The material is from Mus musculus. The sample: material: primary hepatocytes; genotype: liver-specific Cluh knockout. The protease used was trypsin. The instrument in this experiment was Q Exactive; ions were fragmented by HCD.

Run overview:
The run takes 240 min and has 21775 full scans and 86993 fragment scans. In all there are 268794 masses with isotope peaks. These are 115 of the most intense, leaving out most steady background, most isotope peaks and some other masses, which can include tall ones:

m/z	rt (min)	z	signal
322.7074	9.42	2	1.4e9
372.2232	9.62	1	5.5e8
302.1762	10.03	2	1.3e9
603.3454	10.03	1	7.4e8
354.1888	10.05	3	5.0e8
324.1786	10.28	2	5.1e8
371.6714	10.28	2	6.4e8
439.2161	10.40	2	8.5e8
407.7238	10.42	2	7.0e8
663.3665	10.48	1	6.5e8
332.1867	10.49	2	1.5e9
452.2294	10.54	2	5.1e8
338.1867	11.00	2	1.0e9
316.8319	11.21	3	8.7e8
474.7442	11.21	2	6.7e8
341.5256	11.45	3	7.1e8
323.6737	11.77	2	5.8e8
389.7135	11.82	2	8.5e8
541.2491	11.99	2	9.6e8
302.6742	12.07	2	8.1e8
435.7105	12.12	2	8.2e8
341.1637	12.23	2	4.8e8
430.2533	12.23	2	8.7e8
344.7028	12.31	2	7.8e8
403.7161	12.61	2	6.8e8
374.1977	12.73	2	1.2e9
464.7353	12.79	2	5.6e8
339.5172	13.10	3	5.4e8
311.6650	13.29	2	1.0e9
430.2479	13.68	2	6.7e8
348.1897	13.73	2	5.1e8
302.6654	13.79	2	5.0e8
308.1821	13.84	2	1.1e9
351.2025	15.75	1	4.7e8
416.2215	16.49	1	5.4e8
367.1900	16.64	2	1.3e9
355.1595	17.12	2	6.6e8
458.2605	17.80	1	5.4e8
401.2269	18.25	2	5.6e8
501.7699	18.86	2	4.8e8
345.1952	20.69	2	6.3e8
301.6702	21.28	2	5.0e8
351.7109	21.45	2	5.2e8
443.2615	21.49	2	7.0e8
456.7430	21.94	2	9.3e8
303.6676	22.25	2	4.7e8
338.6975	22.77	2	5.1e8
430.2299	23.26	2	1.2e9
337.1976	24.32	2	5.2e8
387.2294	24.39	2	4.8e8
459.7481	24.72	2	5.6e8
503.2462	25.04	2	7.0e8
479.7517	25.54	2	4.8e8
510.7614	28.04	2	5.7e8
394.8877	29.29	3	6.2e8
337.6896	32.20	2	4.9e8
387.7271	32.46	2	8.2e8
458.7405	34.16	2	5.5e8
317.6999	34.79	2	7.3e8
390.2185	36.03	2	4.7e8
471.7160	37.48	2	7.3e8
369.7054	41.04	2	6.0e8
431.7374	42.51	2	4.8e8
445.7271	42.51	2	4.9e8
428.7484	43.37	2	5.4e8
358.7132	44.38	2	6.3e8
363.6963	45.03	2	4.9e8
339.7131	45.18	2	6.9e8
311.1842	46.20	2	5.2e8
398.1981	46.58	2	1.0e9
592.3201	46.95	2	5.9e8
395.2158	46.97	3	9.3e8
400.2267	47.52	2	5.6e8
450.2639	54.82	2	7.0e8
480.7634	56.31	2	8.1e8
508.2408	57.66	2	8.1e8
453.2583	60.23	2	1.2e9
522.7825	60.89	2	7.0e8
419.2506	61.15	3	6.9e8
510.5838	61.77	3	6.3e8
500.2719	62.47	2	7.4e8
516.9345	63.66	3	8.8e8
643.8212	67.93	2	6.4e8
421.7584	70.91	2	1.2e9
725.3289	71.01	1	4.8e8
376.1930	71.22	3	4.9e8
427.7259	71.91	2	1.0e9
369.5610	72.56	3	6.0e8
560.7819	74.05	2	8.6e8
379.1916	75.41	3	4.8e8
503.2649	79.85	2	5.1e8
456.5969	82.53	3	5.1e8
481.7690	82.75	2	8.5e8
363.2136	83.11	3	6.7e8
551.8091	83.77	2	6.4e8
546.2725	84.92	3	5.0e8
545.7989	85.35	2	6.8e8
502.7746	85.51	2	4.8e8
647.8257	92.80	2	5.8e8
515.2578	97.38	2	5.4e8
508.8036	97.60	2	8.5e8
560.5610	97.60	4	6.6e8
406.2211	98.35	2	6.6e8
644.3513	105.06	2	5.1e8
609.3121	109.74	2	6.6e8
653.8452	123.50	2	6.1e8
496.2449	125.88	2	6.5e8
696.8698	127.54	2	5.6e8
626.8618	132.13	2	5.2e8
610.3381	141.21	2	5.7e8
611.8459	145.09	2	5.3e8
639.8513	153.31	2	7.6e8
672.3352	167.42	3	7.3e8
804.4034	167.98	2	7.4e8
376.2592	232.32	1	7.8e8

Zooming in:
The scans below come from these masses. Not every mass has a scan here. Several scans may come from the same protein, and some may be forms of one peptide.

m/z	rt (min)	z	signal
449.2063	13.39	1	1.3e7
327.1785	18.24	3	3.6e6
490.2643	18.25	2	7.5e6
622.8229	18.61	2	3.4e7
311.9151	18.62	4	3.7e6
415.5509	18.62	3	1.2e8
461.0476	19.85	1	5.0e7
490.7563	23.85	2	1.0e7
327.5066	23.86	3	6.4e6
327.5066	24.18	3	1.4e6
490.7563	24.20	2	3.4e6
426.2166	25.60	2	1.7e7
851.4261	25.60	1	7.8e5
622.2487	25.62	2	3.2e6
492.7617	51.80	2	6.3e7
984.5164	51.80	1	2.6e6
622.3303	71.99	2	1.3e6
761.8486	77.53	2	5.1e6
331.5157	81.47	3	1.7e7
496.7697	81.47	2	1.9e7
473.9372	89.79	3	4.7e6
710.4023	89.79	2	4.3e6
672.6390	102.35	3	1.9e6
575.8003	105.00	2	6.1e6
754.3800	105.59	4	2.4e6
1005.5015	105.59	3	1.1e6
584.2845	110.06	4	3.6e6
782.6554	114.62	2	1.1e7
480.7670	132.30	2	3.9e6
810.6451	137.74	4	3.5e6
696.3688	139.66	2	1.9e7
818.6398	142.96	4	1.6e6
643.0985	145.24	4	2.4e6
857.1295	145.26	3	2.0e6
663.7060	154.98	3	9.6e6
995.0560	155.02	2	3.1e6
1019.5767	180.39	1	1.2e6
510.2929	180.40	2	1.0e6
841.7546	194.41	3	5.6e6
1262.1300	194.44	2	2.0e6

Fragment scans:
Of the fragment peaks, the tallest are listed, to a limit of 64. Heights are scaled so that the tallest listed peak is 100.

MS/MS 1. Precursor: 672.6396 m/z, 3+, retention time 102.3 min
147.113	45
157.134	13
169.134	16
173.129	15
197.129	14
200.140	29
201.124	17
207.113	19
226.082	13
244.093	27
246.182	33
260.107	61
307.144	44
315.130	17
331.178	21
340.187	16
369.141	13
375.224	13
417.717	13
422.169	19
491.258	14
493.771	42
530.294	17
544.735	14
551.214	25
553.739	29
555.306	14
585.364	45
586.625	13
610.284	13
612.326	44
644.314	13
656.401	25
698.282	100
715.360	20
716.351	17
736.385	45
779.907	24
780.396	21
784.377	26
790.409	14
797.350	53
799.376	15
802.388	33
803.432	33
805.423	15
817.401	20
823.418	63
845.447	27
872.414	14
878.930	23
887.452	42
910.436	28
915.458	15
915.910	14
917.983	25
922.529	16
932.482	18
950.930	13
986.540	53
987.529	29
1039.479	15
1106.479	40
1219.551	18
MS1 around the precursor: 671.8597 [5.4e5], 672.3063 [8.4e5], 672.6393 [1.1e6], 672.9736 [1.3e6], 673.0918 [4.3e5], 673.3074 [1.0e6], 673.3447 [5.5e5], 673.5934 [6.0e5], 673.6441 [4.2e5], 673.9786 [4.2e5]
Interpreted peaks: 698.282 y5, 797.350 y6, 147.113 y1, 307.144 y2, 1106.479 b10, 553.739 b10++, 910.436 y7, 551.214 y4, 817.401 b8, 422.169 y3, 1219.551 b11, 716.351 b7, 1039.479 y8, 544.735 b10-H2O++, 610.284 b11++
Candidate sequences:
- LGMRGSNTC[Carbamidomethyl]ELVFEDC[Carbamidomethyl]K (confidence 99%)
Source protein: Isovaleryl-CoA dehydrogenase, mitochondrial (Ivd, Q9JHI5)

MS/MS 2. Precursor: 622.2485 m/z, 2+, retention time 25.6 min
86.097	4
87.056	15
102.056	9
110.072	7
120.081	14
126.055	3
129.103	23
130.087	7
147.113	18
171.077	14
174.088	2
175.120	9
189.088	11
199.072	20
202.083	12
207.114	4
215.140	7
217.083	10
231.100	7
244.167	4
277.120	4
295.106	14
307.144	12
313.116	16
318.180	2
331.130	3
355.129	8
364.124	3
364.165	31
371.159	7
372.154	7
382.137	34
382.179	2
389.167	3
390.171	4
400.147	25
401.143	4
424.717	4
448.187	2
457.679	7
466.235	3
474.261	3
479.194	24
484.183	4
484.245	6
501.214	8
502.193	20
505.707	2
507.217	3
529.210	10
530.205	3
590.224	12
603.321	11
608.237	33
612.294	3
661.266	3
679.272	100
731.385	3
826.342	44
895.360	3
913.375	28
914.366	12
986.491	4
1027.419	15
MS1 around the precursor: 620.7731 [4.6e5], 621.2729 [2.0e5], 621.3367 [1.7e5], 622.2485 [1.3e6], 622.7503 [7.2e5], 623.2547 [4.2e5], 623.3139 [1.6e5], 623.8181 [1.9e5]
Interpreted peaks: 679.272 y6, 826.342 y7, 608.237 y5, 364.165 y3, 913.375 y8, 400.147 b4-H2O, 479.194 y4, 129.103 y1-H2O, 199.072 b2-H2O, 147.113 y1, 313.116 b3-H2O, 1027.419 y9, 87.056 imm N, 120.081 imm F, 202.083 int(SN), 307.144 y2, 590.224 y5-H2O, 189.088 a2, 217.083 b2, 102.056 a1, 130.087 y1-NH3, 661.266 y6-H2O, 895.360 y8-H2O, 331.130 b3, 174.088 int(SN-CO), 448.187 y8-H2O++
Candidate sequences:
- ESNSFAEN[Deamidated]GC[Carbamidomethyl]K (confidence 99%)
Source protein: Lathosterol oxidase (Sc5d, O88822)

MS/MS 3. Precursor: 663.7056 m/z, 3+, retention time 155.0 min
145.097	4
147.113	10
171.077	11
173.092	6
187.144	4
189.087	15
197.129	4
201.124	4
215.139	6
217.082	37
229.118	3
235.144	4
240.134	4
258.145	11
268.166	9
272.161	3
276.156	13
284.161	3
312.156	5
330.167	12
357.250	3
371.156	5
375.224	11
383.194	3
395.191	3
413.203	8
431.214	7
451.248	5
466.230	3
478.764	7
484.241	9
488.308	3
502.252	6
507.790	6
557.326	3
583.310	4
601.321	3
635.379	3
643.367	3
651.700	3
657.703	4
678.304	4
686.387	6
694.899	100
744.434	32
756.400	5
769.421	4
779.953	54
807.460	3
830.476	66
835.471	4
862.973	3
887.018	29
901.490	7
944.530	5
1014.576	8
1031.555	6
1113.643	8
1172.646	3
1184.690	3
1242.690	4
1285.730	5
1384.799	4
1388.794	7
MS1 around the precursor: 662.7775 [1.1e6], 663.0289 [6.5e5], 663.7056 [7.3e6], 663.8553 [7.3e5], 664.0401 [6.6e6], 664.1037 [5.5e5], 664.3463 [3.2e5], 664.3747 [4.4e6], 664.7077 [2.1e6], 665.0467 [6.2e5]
Interpreted peaks: 694.899 y13++, 830.476 y16++, 779.953 y15++, 217.082 b2, 744.434 y14++, 887.018 y17++, 189.087 a2, 276.156 y2, 330.167 b3, 375.224 y3, 258.145 y2-H2O, 147.113 y1, 268.166 int(AVP), 484.241 b5-H2O, 413.203 b4-H2O, 431.214 b4, 1388.794 y13, 215.139 int(LT), 502.252 b5, 686.387 y13-NH3++, 173.092 int(TA), 312.156 b3-H2O, 944.530 y18++, 583.310 b6-H2O, 145.097 int(TA-CO), 187.144 int(LT-CO), 201.124 int(DL-CO), 197.129 int(VP), 657.703 precursor-H2O+++, 229.118 int(DL), 807.460 y7, 488.308 y4, 272.161 int(TAV), 601.321 b6, 635.379 y5
Candidate sequences:
- TDLTAVPASRGITAFIVEK (confidence 99%)
Source protein: Isovaleryl-CoA dehydrogenase, mitochondrial (Ivd, Q9JHI5)

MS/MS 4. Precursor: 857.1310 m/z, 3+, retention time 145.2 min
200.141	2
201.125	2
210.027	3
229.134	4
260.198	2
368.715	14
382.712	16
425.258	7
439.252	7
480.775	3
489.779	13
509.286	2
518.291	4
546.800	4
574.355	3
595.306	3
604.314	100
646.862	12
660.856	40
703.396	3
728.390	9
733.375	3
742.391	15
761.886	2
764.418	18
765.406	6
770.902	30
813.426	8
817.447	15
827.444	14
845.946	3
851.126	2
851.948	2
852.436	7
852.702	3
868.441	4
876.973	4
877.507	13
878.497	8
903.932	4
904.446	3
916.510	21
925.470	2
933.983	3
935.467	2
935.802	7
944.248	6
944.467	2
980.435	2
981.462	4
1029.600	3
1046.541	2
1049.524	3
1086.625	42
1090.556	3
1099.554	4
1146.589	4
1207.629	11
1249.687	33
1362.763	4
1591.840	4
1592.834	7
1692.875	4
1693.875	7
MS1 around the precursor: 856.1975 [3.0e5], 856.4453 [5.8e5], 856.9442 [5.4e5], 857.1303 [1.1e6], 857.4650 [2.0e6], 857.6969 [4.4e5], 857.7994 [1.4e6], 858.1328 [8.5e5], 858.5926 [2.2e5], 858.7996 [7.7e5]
Interpreted peaks: 604.314 b12++, 1086.625 y10, 660.856 b13++, 1249.687 y11, 770.902 b15++, 916.510 y8, 764.418 b7, 382.712 b7++, 817.447 y7, 742.391 b14++, 827.444 b16++, 877.507 b8, 489.779 b9++, 1207.629 b12, 1693.875 y16 13C, 439.252 b8++, 1362.763 y12, 1146.589 b22-H2O++, 546.800 b11++, 518.291 b10++, 876.973 b17++, 1692.875 y16, 1591.840 y15, 1090.556 b21-NH3++, 574.355 y5, 733.375 b14-H2O++, 480.775 b9-H2O++, 933.983 b18++, 1029.600 y9, 703.396 y6, 595.306 b12-H2O++, 260.198 y2, 1046.541 b20-H2O++, 925.470 b18-NH3++, 851.126 precursor-H2O+++, 509.286 b10-H2O++, 201.125 int(SL), 761.886 b15-H2O++, 200.141 a2
Candidate sequences:
- NLRVGSHITGGDIYGIVNENSLIK (confidence 99%)
Source protein: V-type proton ATPase catalytic subunit A (Atp6v1a, P50516)

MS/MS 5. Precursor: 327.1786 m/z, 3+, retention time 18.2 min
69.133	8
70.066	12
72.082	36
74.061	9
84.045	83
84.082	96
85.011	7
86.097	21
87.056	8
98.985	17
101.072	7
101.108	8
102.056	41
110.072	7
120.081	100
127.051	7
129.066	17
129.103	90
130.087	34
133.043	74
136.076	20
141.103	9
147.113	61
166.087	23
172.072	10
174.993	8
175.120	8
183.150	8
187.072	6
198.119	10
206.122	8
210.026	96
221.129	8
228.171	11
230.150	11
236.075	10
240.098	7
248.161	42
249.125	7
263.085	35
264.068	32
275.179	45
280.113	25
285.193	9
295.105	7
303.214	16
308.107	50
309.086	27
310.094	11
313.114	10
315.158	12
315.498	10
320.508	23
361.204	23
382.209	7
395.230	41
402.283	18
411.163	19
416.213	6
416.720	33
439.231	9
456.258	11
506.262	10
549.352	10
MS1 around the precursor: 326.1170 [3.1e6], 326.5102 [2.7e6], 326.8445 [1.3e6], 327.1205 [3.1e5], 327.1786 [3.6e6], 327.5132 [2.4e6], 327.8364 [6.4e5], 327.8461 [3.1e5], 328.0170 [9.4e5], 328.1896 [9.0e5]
Interpreted peaks: 120.081 imm F, 84.082 imm K-NH3, 129.103 y1-H2O, 84.045 imm E-H2O, 147.113 y1, 248.161 y2, 102.056 imm E, 395.230 y3, 72.082 imm V, 130.087 y1-NH3, 228.171 b2, 230.150 y2-H2O, 456.258 b5, 506.262 y4-H2O, 198.119 y3++, 285.193 b3, 439.231 b5-NH3, 74.061 y1++, 101.108 a1, 87.056 imm N, 382.209 b4-NH3
Candidate sequences:
- KVGNGEFTK (confidence 99%)
Source protein: Lathosterol oxidase (Sc5d, O88822)

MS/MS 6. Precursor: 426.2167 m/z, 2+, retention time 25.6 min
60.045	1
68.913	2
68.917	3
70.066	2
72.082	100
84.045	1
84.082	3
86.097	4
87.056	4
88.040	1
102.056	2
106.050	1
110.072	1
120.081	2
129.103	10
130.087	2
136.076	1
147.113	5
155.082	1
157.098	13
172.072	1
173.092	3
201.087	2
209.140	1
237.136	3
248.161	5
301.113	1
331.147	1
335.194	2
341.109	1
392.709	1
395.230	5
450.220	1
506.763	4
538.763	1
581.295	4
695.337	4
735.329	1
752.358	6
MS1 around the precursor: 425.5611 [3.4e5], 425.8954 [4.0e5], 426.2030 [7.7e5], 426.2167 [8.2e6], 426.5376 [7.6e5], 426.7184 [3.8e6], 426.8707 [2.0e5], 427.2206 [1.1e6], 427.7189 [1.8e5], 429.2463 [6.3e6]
Compared with scan 5, this peptide measures about 128.10 Da lighter. Shared peaks include scan 5's y1, y2 and y3. Moved by the same mass: that scan's b3 to 157.098 (b2 here).
Interpreted peaks: 72.082 imm V, 157.098 b2, 129.103 a2, 752.358 y7, 395.230 y3, 248.161 y2, 147.113 y1, 87.056 imm N, 695.337 y6, 581.295 y5, 84.082 imm K-NH3, 120.081 imm F, 130.087 y1-NH3, 102.056 imm E, 172.072 int(GN), 301.113 int(NGE), 84.045 imm E-H2O, 735.329 y7-NH3
Candidate sequences:
- VGNGEFTK (confidence 99%)
Source protein: Lathosterol oxidase (Sc5d, O88822)

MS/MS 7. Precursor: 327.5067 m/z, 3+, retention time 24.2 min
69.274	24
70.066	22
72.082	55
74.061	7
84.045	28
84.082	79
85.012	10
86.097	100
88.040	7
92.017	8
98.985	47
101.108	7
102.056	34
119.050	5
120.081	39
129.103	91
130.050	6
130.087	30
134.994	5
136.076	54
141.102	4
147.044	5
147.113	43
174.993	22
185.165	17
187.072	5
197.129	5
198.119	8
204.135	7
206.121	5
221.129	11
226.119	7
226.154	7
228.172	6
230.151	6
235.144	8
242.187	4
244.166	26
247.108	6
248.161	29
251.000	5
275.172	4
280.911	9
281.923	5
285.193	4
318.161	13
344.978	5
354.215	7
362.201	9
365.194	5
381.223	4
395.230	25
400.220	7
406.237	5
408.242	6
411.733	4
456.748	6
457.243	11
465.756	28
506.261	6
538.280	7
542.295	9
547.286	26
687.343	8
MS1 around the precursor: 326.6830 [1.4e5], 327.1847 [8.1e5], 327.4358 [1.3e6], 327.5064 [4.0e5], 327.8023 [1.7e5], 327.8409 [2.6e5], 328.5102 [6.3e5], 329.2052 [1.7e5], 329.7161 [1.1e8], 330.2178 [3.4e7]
Relative to scan 5, the neutral mass is about 0.98 Da heavier. The peaks in common include scan 5's b2, b3, y1, y1++, y2, y3 and y3++. Shifted by that mass: scan 5's b5 to 457.243.
Interpreted peaks: 129.103 y1-H2O, 84.082 imm K-NH3, 72.082 imm V, 147.113 y1, 120.081 imm F, 102.056 imm E, 130.087 y1-NH3, 248.161 y2, 84.045 imm E-H2O, 395.230 y3, 457.243 b5, 198.119 y3++, 400.220 b4, 101.108 a1, 74.061 y1++, 506.261 y4-H2O, 230.151 y2-H2O, 228.172 b2, 285.193 b3
Candidate sequences:
- KVGN[Deamidated]GEFTK (confidence 98%)
Source protein: Lathosterol oxidase (Sc5d, O88822)

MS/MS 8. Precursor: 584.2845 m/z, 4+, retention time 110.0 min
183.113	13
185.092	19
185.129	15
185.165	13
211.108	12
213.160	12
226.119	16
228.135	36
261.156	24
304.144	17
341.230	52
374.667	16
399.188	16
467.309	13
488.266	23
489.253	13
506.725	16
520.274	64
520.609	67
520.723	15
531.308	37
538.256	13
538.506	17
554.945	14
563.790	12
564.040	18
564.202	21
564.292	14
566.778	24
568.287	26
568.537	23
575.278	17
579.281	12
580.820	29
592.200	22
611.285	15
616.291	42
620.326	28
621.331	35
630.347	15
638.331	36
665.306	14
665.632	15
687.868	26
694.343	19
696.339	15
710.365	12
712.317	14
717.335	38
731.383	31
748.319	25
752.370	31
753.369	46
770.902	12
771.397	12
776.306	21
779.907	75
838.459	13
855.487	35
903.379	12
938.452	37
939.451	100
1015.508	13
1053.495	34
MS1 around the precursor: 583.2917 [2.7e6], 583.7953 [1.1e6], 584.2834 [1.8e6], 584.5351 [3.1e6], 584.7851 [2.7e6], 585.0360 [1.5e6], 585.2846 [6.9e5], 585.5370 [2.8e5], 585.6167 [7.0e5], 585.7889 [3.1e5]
Interpreted peaks: -
Candidate sequences: none found

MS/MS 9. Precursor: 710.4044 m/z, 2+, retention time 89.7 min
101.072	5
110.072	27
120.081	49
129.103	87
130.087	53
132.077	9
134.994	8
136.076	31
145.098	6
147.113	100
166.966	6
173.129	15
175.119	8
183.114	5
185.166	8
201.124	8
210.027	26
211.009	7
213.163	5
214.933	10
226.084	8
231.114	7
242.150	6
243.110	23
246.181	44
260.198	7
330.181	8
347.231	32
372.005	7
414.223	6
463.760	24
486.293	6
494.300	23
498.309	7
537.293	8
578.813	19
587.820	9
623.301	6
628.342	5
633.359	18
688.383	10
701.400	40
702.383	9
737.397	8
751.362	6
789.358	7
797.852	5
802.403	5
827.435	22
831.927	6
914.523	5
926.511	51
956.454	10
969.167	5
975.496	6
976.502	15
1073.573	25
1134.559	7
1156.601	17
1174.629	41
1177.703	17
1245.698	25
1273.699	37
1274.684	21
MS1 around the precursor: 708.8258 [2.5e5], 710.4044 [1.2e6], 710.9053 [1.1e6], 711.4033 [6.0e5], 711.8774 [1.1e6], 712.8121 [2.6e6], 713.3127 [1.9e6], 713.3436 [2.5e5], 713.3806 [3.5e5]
Interpreted peaks: 147.113 y1, 129.103 y1-H2O, 130.087 y1-NH3, 926.511 b8, 120.081 imm F, 246.181 y2, 1174.629 b10, 701.400 precursor-H2O++, 1273.699 b11, 347.231 y3, 1073.573 b9, 1245.698 a11, 463.760 b8++, 243.110 b2, 494.300 y4, 827.435 b7, 578.813 b10-H2O++, 1177.703 y10, 173.129 int(TV-CO), 587.820 b10++, 185.166 int(IV-CO), 201.124 int(TV), 226.084 b2-NH3, 537.293 b9++, 498.309 int(REIV), 414.223 b7++, 628.342 b11-H2O++, 101.072 imm Q, 183.114 int(TV-H2O), 213.163 int(IV)
Candidate sequences:
- NQVSREIVFTVK (confidence 99%)
Source protein: Lathosterol oxidase (Sc5d, O88822)

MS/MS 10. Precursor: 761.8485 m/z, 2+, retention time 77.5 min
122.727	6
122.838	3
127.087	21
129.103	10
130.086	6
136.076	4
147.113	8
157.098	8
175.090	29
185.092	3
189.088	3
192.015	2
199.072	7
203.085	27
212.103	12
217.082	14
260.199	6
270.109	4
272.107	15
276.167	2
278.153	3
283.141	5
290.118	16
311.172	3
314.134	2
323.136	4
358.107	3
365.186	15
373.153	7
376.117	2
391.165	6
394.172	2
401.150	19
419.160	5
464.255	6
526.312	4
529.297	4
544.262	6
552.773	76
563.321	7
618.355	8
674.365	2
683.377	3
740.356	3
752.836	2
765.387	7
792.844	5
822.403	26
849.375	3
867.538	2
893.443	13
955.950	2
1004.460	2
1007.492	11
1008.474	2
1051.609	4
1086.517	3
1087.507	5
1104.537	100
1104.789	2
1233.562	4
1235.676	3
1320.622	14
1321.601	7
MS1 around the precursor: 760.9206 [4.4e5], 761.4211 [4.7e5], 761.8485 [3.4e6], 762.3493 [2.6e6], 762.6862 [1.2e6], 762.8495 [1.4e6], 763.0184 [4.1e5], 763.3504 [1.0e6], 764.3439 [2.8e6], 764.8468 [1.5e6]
Interpreted peaks: 1104.537 y11, 552.773 y11++, 175.090 a2, 203.085 b2, 822.403 y8, 401.150 b4-H2O, 290.118 b3, 365.186 y3, 272.107 b3-H2O, 217.082 int(SE), 1320.622 y13, 893.443 y9, 212.103 int(PN), 1007.492 y10, 129.103 y1-H2O, 147.113 y1, 199.072 int(SE-H2O), 563.321 y5, 765.387 y7, 544.262 y11-NH3++, 464.255 y4, 391.165 a4, 130.086 y1-NH3, 283.141 int(PNA), 419.160 b4, 1087.507 y11-NH3, 189.088 int(SE-CO), 1086.517 y11-H2O, 278.153 y2, 314.134 int(SEP), 752.836 precursor-H2O++
Candidate sequences:
- AMSEPNAGSDVVSMK (confidence 99%)
Source protein: Isovaleryl-CoA dehydrogenase, mitochondrial (Ivd, Q9JHI5)

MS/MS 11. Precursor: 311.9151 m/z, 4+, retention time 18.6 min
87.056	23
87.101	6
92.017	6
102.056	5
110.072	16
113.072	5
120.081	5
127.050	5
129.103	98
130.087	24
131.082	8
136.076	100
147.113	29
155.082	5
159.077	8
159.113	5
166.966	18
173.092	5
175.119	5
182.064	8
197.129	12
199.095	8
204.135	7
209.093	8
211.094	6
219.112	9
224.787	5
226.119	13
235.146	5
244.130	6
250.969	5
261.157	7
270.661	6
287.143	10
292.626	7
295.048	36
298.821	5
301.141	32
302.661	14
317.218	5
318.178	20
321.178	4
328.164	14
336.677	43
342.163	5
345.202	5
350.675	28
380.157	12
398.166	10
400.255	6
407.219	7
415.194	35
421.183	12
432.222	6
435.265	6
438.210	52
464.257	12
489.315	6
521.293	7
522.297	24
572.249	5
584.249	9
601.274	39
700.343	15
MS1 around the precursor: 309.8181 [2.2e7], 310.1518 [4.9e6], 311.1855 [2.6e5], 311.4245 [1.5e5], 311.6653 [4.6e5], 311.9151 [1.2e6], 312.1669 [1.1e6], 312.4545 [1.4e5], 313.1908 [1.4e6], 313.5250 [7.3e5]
Interpreted peaks: 136.076 imm Y, 129.103 y1-H2O, 438.210 b4, 601.274 b5, 415.194 y4-NH3, 301.141 b5++, 147.113 y1, 350.675 b6++, 130.087 y1-NH3, 87.056 imm N, 318.178 y3, 110.072 imm H, 700.343 b6, 421.183 b4-NH3, 584.249 b5-NH3, 131.082 y2++, 407.219 b7++, 292.626 b5-NH3++, 261.157 y2, 244.130 y2-NH3, 432.222 y4, 211.094 b4-NH3++, 342.163 b6-NH3++
Candidate sequences:
- KGDHYVLNGNK (confidence 99%)
Source protein: Isovaleryl-CoA dehydrogenase, mitochondrial (Ivd, Q9JHI5)

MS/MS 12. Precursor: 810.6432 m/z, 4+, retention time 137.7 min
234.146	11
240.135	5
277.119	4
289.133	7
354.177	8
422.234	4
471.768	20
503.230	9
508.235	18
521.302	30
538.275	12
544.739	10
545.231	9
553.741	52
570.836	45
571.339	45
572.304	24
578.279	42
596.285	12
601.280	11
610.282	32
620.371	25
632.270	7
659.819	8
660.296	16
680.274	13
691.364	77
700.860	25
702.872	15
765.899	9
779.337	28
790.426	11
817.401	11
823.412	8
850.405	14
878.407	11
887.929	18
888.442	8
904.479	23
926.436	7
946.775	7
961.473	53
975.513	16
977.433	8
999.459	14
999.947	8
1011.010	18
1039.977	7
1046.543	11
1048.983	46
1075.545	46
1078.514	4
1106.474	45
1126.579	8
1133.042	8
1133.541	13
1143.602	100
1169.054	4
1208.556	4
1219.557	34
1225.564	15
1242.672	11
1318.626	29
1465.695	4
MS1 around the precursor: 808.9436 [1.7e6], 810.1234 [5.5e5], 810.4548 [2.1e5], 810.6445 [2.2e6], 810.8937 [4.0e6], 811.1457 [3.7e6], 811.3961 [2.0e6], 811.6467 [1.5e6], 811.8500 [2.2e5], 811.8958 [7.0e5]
Against scan 1, the neutral mass is about 1223.65 Da heavier. The peaks in common include scan 1's b8, b10, b10++, b11 and b11++.
Interpreted peaks: 1143.602 y11, 691.364 y6, 961.473 y17++, 553.741 b10++, 1048.983 b18++, 1106.474 b10, 578.279 y5, 1219.557 b11, 610.282 b11++, 1318.626 b12, 572.304 y11++, 904.479 y8, 1011.010 y18++, 975.513 y9, 1225.564 b22++, 999.459 b17++, 850.405 b23+++, 1242.672 y12, 790.426 y7, 817.401 b8, 1046.543 y10, 601.280 b11-H2O++, 234.146 y2, 544.739 b10-H2O++, 765.899 y14++, 545.231 b10-NH3++, 503.230 int(DC[Carbamidomethyl]KV), 659.819 b12++, 354.177 int(PAAN), 1126.579 y11-NH3, 977.433 b9, 823.412 y15++, 289.133 int(C[Carbamidomethyl]K), 1039.977 b18-H2O++, 240.135 int(PAA), 1465.695 b13, 277.119 int(FE)
Candidate sequences:
- LGMRGSNTC[Carbamidomethyl]ELVFEDC[Carbamidomethyl]KVPAANVLSQESK (confidence 99%)
Source protein: Isovaleryl-CoA dehydrogenase, mitochondrial (Ivd, Q9JHI5)

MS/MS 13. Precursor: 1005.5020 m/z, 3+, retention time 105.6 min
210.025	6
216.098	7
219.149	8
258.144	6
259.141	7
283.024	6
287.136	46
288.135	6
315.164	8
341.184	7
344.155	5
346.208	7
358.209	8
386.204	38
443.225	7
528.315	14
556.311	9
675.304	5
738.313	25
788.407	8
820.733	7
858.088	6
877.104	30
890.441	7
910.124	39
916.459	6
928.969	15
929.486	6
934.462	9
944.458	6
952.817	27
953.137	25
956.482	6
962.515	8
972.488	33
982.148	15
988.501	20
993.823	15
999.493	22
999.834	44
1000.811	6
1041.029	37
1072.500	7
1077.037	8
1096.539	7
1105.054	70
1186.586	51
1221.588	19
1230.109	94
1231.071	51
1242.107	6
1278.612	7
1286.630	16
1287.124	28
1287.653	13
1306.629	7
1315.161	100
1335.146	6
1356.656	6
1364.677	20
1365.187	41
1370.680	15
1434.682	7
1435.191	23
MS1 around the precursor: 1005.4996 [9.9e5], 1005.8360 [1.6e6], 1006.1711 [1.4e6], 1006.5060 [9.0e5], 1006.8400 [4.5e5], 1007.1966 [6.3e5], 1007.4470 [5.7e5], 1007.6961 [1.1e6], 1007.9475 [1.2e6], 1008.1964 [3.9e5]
Interpreted peaks: 1315.161 y24++, 1230.109 y22++, 1105.054 y20++, 1186.586 y21++, 287.136 b4, 999.834 precursor-NH3+++, 1365.187 y25++ 13C, 386.204 b5, 1041.029 y18++, 972.488 y17++, 1287.124 y23++ 13C, 952.817 y27+++, 1435.191 b28++ 13C, 999.493 precursor-H2O+++, 1364.677 y25++, 1221.588 y22-NH3++, 1286.630 y23++, 928.969 y16++, 1370.680 b27++, 528.315 a7, 556.311 b7, 934.462 b11, 788.407 b9-H2O, 315.164 int(SNL), 358.209 a5, 259.141 a4, 1434.682 b28++, 443.225 b6, 216.098 b3, 1096.539 y20-NH3++, 346.208 y3, 1306.629 y24-NH3++, 1335.146 b26++, 916.459 y8, 258.144 y2-NH3
Candidate sequences:
- ASGAVGLSYGAHSNLC[Carbamidomethyl]VNQIVRNGNEAQK (confidence 99%)
Source protein: Isovaleryl-CoA dehydrogenase, mitochondrial (Ivd, Q9JHI5)

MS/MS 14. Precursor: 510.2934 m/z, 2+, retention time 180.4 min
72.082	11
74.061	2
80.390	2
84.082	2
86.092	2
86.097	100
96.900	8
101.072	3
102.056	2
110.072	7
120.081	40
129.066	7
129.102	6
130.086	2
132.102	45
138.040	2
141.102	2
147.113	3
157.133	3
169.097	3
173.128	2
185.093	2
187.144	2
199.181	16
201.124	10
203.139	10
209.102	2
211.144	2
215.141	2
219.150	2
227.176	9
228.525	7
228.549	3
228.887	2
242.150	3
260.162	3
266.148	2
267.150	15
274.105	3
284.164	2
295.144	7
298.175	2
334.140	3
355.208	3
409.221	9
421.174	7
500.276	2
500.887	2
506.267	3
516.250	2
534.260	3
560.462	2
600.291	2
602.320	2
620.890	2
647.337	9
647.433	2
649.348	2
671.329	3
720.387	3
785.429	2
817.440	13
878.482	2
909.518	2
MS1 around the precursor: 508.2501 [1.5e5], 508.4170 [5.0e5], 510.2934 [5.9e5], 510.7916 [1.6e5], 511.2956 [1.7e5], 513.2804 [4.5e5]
Interpreted peaks: 86.097 imm L/I, 132.102 y1, 120.081 imm F, 199.181 a2, 817.440 b8, 201.124 int(IS), 203.139 y2, 647.337 b6, 227.176 b2, 421.174 int(SGEF), 129.066 int(GA), 242.150 y3-H2O, 274.105 int(SGE), 260.162 y3, 101.072 int(GA-CO), 334.140 int(GEF), 649.348 y6, 102.056 imm E, 500.276 b5, 173.128 int(IS-CO)
Candidate sequences:
- LISGEFIGAL (confidence 99%)
Source protein: Isovaleryl-CoA dehydrogenase, mitochondrial (Ivd, Q9JHI5)

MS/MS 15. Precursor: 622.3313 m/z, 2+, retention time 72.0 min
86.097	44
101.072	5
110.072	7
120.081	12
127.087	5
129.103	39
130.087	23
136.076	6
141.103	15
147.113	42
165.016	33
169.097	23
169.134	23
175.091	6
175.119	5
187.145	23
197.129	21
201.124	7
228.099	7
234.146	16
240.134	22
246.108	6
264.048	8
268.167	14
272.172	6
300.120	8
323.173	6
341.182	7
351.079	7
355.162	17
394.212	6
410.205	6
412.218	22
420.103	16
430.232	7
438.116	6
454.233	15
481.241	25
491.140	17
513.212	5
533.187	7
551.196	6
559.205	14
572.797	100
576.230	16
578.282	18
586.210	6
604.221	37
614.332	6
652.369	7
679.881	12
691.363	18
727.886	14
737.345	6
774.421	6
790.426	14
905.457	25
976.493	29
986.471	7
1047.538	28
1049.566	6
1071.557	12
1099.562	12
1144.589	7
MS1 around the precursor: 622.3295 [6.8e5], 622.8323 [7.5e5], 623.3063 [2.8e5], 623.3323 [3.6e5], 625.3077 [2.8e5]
Compared with scan 12, this peptide measures about 1995.90 Da lighter. Shared peaks include that scan's y2, y5, y6 and y7.
Interpreted peaks: 572.797 y11++, 86.097 imm L/I, 147.113 y1, 129.103 y1-H2O, 976.493 y9, 1047.538 y10, 905.457 y8, 169.097 int(PA), 130.087 y1-NH3, 169.134 a2, 240.134 int(PAA), 197.129 b2, 578.282 y5, 691.363 y6, 355.162 int(PAAN[Deamidated]), 234.146 y2, 141.103 int(PA-CO), 454.233 b5, 790.426 y7, 268.167 b3, 201.124 int(LS), 1144.589 y11, 101.072 imm Q
Candidate sequences:
- VPAAN[Deamidated]VLSQESK (confidence 99%)
Source protein: Isovaleryl-CoA dehydrogenase, mitochondrial (Ivd, Q9JHI5)

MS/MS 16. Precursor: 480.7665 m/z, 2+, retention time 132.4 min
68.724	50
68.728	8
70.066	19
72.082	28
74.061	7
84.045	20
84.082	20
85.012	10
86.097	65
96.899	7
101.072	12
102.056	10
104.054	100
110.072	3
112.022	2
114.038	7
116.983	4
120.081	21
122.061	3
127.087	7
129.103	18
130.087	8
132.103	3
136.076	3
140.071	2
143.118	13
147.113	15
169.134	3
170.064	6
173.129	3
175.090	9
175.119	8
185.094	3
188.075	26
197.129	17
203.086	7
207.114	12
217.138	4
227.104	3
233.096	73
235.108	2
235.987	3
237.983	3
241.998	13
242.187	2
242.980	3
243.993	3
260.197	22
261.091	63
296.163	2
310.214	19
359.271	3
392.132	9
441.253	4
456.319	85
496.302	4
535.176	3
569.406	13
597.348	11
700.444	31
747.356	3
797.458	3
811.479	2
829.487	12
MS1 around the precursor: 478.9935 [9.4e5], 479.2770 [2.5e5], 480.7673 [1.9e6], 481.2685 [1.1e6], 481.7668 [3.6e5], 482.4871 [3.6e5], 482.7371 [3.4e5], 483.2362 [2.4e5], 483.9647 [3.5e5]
Interpreted peaks: 104.054 imm M, 233.096 a2, 86.097 imm L/I, 261.091 b2, 700.444 y6, 72.082 imm V, 260.197 y2, 84.082 imm K-NH3, 84.045 imm E-H2O, 129.103 y1-H2O, 147.113 y1, 829.487 y7, 101.072 imm Q, 102.056 imm E, 130.087 y1-NH3, 359.271 y3, 242.187 y2-H2O, 811.479 y7-H2O
Candidate sequences:
- MEQRGVIK (confidence 45%)
Source protein: MKIAA1702 protein (Zfp451, Q80TA4), if the peptide is right

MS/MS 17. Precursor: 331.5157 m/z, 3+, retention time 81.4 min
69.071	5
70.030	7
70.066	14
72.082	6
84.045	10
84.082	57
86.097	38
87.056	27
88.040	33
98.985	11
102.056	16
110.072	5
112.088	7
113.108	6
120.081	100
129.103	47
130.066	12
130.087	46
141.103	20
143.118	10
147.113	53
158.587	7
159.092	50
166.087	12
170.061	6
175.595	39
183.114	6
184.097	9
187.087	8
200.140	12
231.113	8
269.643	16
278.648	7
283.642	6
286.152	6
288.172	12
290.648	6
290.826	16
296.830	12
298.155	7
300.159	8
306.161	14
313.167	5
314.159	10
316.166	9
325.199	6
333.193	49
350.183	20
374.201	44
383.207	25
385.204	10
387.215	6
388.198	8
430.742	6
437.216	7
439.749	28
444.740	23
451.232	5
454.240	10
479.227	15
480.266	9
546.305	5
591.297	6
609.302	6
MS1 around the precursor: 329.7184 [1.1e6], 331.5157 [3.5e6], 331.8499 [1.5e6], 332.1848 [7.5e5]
Interpreted peaks: 120.081 imm F, 84.082 imm K-NH3, 147.113 y1, 159.092 imm W, 333.193 y2, 129.103 y1-H2O, 130.087 y1-NH3, 374.201 y5-H2O++, 86.097 imm L/I, 439.749 y6++, 87.056 a1, 383.207 y5++, 102.056 imm E, 200.140 a2, 84.045 imm E-H2O, 316.166 y2-NH3, 480.266 y3, 112.088 imm R-NH3, 158.587 y2-NH3++, 609.302 y4, 430.742 y6-H2O++, 286.152 int(RE), 591.297 y4-H2O, 546.305 int(LREF)
Candidate sequences:
- NLREFWK (confidence 99%)
Source protein: Isovaleryl-CoA dehydrogenase, mitochondrial (Ivd, Q9JHI5)

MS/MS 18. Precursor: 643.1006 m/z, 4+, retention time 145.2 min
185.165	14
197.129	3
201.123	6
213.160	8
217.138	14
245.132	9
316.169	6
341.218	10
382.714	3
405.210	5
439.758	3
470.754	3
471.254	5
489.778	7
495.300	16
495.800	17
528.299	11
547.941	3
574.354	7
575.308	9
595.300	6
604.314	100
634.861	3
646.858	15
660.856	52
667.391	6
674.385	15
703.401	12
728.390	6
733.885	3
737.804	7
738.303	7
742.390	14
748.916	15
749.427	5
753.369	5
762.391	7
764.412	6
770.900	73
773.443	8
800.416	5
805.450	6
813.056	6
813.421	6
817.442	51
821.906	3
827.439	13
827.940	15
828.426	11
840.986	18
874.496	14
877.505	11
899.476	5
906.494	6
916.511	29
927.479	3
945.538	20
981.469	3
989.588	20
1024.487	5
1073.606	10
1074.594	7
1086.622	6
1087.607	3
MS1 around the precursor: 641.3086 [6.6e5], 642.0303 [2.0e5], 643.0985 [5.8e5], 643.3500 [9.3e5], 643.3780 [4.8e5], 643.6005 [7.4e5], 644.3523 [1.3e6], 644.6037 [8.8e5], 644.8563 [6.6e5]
Same neutral mass as scan 4, in a different charge state and at about the same time. Recurring here: that scan's b14++, b15++, b16++, y5, y6, y7, y8 and y10.
Interpreted peaks: 604.314 b12++, 770.900 b15++, 660.856 b13++, 817.442 y7, 916.511 y8, 827.940 b16++ 13C, 742.390 b14++, 185.165 int(IV-CO), 827.439 b16++, 703.401 y6, 877.505 b8, 213.160 int(IV), 489.778 b9++, 762.391 b15-NH3++, 1074.594 b11-H2O, 574.354 y5, 764.412 b7, 1086.622 y10, 201.123 int(SL), 595.300 b12-H2O++, 899.476 y8-NH3, 800.416 y7-NH3, 733.885 b14-NH3++, 382.714 b7++
Candidate sequences:
- NLRVGSHITGGDIYGIVNENSLIK (confidence 90%)
Source protein: V-type proton ATPase catalytic subunit A (Atp6v1a, P50516)

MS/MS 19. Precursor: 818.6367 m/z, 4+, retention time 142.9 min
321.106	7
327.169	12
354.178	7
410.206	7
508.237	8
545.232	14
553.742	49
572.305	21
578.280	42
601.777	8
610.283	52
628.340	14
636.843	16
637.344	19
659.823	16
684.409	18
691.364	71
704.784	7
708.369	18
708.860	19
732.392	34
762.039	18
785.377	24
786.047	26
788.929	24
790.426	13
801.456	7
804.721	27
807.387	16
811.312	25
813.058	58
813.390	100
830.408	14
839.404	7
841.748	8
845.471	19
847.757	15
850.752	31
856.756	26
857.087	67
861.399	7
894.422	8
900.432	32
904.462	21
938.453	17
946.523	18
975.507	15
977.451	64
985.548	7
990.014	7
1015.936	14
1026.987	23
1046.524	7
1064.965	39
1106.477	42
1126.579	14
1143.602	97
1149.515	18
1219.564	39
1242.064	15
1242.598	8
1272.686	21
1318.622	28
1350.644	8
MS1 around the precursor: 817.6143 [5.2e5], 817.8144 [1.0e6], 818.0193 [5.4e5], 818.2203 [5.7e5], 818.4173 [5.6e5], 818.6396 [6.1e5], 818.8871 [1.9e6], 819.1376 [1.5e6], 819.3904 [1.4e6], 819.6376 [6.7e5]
Interpreted peaks: -
Candidate sequences: no confident match

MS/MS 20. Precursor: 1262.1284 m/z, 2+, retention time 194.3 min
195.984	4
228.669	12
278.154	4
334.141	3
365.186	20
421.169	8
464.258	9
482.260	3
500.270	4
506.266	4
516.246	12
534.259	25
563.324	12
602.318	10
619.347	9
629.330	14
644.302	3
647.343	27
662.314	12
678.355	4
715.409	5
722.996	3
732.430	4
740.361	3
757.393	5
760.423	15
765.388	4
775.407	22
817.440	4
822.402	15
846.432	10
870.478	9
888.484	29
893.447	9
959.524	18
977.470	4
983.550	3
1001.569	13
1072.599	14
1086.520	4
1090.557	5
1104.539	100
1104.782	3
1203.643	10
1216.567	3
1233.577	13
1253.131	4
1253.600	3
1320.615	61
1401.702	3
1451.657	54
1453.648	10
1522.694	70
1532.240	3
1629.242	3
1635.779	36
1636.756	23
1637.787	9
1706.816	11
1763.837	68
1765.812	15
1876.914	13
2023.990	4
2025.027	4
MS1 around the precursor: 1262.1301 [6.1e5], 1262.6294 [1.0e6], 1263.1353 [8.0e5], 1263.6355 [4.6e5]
Compared with scan 10, the neutral mass is about 1000.56 Da heavier. Shared peaks include that scan's y3, y4, y5, y7, y8, y9, y11 and y13. Moved by the same mass: scan 10's b2 to 1203.643 (b12 here).
Interpreted peaks: 1104.539 y11, 1522.694 y15, 1763.837 y18, 1320.615 y13, 1451.657 y14, 1635.779 y16, 888.484 b9, 647.343 b6, 365.186 y3, 760.423 b7, 822.402 y8, 629.330 b6-H2O, 1072.599 b11, 1876.914 y19, 1233.577 y12, 1001.569 b10, 563.324 y5, 1706.816 y17, 1203.643 b12, 464.258 y4, 893.447 y9, 619.347 a6, 870.478 b9-H2O, 500.270 b5, 732.430 a7, 817.440 b8, 2023.990 y20, 1086.520 y11-H2O, 1253.131 precursor-H2O++, 765.388 y7, 278.154 y2, 678.355 y6, 1216.567 y12-NH3, 1401.702 b14-H2O, 482.260 b5-H2O, 983.550 b10-H2O, 334.141 int(GEF)
Candidate sequences:
- LISGEFIGALAMSEPNAGSDVVSMK (confidence 99%)
Source protein: Isovaleryl-CoA dehydrogenase, mitochondrial (Ivd, Q9JHI5)

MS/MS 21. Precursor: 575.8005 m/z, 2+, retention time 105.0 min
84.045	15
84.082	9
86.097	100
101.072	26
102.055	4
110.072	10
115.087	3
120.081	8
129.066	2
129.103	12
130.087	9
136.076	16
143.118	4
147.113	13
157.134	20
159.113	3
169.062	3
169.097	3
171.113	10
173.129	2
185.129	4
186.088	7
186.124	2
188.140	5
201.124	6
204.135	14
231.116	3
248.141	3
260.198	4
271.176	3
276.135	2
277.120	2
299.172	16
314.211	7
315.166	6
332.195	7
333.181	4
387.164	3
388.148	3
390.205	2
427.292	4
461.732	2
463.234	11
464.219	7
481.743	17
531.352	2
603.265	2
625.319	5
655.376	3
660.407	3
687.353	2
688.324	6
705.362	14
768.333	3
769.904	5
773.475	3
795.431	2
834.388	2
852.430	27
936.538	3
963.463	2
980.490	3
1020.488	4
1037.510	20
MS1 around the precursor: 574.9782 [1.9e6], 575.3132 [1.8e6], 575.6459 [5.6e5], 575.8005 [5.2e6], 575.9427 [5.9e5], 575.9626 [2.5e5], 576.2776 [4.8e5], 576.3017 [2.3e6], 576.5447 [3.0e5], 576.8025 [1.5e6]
Interpreted peaks: 86.097 imm L/I, 852.430 y7, 101.072 imm Q, 1037.510 y9, 299.172 b3, 84.045 imm Q-NH3, 204.135 y2, 705.362 y6, 147.113 y1, 129.103 y1-H2O, 171.113 b2, 84.082 imm K-NH3, 130.087 y1-NH3, 120.081 imm F, 186.088 int(GQ), 464.219 y4, 315.166 y3-H2O, 333.181 y3, 143.118 a2, 1020.488 y9-NH3, 248.141 int(QF-CO), 980.490 y8, 271.176 a3, 186.124 y2-H2O, 276.135 int(QF), 963.463 y8-NH3
Candidate sequences:
- IGQFQLMQ[Deamidated]GK (confidence 60%)
- IGQFQ[Deamidated]LMQGK (confidence 35%)
Localization is not certain.
Source protein: Isovaleryl-CoA dehydrogenase, mitochondrial (Ivd, Q9JHI5)

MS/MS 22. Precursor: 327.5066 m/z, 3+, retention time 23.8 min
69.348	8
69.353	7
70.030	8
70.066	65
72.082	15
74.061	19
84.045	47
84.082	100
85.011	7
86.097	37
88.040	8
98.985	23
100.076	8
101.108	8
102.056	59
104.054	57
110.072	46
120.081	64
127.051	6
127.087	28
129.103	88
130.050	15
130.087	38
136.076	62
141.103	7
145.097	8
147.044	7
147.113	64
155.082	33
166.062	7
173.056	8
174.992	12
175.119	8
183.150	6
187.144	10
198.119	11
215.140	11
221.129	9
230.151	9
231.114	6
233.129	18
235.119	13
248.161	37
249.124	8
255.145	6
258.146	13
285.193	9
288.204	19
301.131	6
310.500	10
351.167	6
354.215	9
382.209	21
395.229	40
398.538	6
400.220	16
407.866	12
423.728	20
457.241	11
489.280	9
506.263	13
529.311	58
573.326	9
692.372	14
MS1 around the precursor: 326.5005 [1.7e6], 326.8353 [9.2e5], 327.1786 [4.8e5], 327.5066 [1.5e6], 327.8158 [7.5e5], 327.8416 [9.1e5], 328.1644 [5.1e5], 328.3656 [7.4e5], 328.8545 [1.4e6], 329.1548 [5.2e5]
The same precursor as scan 7 and at about the same time. Recurring here: that scan's b3, b4, b5, y1, y1++, y2, y3 and y3++.
Interpreted peaks: 84.082 imm K-NH3, 129.103 y1-H2O, 147.113 y1, 120.081 imm F, 102.056 imm E, 84.045 imm E-H2O, 395.229 y3, 130.087 y1-NH3, 248.161 y2, 382.209 b4-H2O, 74.061 y1++, 400.220 b4, 72.082 imm V, 506.263 y4-H2O, 457.241 b5, 198.119 y3++, 230.151 y2-H2O, 285.193 b3, 101.108 a1
Candidate sequences:
- KVGN[Deamidated]GEFTK (confidence 98%)
Source protein: Lathosterol oxidase (Sc5d, O88822)

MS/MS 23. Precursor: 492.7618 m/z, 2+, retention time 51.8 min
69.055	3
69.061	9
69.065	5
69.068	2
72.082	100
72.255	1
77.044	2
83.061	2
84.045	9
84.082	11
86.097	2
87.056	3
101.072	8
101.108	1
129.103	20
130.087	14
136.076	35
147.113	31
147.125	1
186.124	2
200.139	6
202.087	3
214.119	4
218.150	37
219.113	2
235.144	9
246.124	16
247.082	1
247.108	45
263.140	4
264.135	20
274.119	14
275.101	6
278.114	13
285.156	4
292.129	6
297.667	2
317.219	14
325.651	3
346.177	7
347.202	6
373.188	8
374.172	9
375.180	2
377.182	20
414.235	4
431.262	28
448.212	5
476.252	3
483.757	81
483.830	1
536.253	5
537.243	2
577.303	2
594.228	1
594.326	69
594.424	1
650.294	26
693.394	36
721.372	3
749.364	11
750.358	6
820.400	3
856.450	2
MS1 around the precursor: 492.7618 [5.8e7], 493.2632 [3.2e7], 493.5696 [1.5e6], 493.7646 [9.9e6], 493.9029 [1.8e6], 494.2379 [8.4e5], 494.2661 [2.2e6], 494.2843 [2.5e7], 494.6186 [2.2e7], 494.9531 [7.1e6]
Interpreted peaks: 72.082 imm V, 483.757 precursor-H2O++, 594.326 y5, 218.150 y2, 693.394 y6, 136.076 imm Y, 147.113 y1, 431.262 y4, 650.294 b5-H2O, 377.182 int(VYN), 129.103 y1-H2O, 264.135 a2, 130.087 y1-NH3, 317.219 y3, 274.119 b2-H2O, 278.114 int(YN), 749.364 b6-H2O, 84.082 imm K-NH3, 84.045 imm Q-NH3, 235.144 int(YV-CO), 374.172 b3-NH3, 101.072 a1, 373.188 b3-H2O, 292.129 b2, 275.101 b2-NH3, 347.202 y6++, 200.139 y2-H2O, 536.253 b4-H2O, 414.235 y4-NH3, 263.140 int(YV), 285.156 int(NVA), 214.119 int(NV), 820.400 b7-H2O, 87.056 imm N, 476.252 int(VYNV), 577.303 y5-NH3, 856.450 y7, 186.124 int(NV-CO), 297.667 y5++, 101.108 imm K
Candidate sequences:
- QYVYNVAK (confidence 99%)
Source protein: Isovaleryl-CoA dehydrogenase, mitochondrial (Ivd, Q9JHI5)

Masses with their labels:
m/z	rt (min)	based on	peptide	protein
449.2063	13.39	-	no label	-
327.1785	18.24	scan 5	KVGNGEFTK	Sc5d
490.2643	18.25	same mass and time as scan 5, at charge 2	KVGNGEFTK	Sc5d
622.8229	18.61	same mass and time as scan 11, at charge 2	KGDHYVLNGNK	Ivd
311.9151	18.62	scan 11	KGDHYVLNGNK	Ivd
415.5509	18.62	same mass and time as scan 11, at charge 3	KGDHYVLNGNK	Ivd
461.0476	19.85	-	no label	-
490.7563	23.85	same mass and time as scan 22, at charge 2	KVGN[Deamidated]GEFTK	Sc5d
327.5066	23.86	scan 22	KVGN[Deamidated]GEFTK	Sc5d
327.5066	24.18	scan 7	KVGN[Deamidated]GEFTK	Sc5d
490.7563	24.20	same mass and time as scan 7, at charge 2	KVGN[Deamidated]GEFTK	Sc5d
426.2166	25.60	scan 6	VGNGEFTK	Sc5d
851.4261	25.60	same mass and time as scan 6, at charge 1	VGNGEFTK	Sc5d
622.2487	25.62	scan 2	ESNSFAEN[Deamidated]GC[Carbamidomethyl]K	Sc5d
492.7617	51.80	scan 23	QYVYNVAK	Ivd
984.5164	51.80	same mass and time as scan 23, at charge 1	QYVYNVAK	Ivd
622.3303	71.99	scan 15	VPAAN[Deamidated]VLSQESK	Ivd
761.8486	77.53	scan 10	AMSEPNAGSDVVSMK	Ivd
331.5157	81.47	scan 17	NLREFWK	Ivd
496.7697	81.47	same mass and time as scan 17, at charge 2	NLREFWK	Ivd
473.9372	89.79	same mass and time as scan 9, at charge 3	NQVSREIVFTVK	Sc5d
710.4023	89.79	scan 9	NQVSREIVFTVK	Sc5d
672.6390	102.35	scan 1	LGMRGSNTC[Carbamidomethyl]ELVFEDC[Carbamidomethyl]K	Ivd
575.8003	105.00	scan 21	IGQFQLMQ[Deamidated]GK (site uncertain)	Ivd
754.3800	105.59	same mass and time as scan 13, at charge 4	ASGAVGLSYGAHSNLC[Carbamidomethyl]VNQIVRNGNEAQK	Ivd
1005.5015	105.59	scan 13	ASGAVGLSYGAHSNLC[Carbamidomethyl]VNQIVRNGNEAQK	Ivd
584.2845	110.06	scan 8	no label	-
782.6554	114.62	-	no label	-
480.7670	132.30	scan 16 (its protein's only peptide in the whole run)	MEQRGVIK (only a guess)	Zfp451, if the peptide is right (rests on one peptide)
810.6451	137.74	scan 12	LGMRGSNTC[Carbamidomethyl]ELVFEDC[Carbamidomethyl]KVPAANVLSQESK	Ivd
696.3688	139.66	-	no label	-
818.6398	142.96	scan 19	no label	-
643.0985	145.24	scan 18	NLRVGSHITGGDIYGIVNENSLIK	Atp6v1a
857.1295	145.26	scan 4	NLRVGSHITGGDIYGIVNENSLIK	Atp6v1a
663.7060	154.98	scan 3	TDLTAVPASRGITAFIVEK	Ivd
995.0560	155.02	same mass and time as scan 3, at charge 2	TDLTAVPASRGITAFIVEK	Ivd
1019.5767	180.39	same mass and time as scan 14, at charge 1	LISGEFIGAL	Ivd
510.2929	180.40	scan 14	LISGEFIGAL	Ivd
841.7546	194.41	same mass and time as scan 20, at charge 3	LISGEFIGALAMSEPNAGSDVVSMK	Ivd
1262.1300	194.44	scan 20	LISGEFIGALAMSEPNAGSDVVSMK	Ivd

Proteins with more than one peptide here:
- Scans 1, 3, 10, 11, 12, 13, 14, 15, 17, 20, 21 and 23: 12 peptides of Isovaleryl-CoA dehydrogenase, mitochondrial (Ivd, Q9JHI5). These scans cover residues 77-83, 119-147, 154-178, 184-194, 212-230, 244-272, 317-326 and 339-346 of its 424 residues.
- Scans 2, 5, 6, 7, 9 and 22: 4 peptides of Lathosterol oxidase (Sc5d, O88822). These scans cover residues 71-82, 276-286 and 289-297 of its 299 residues.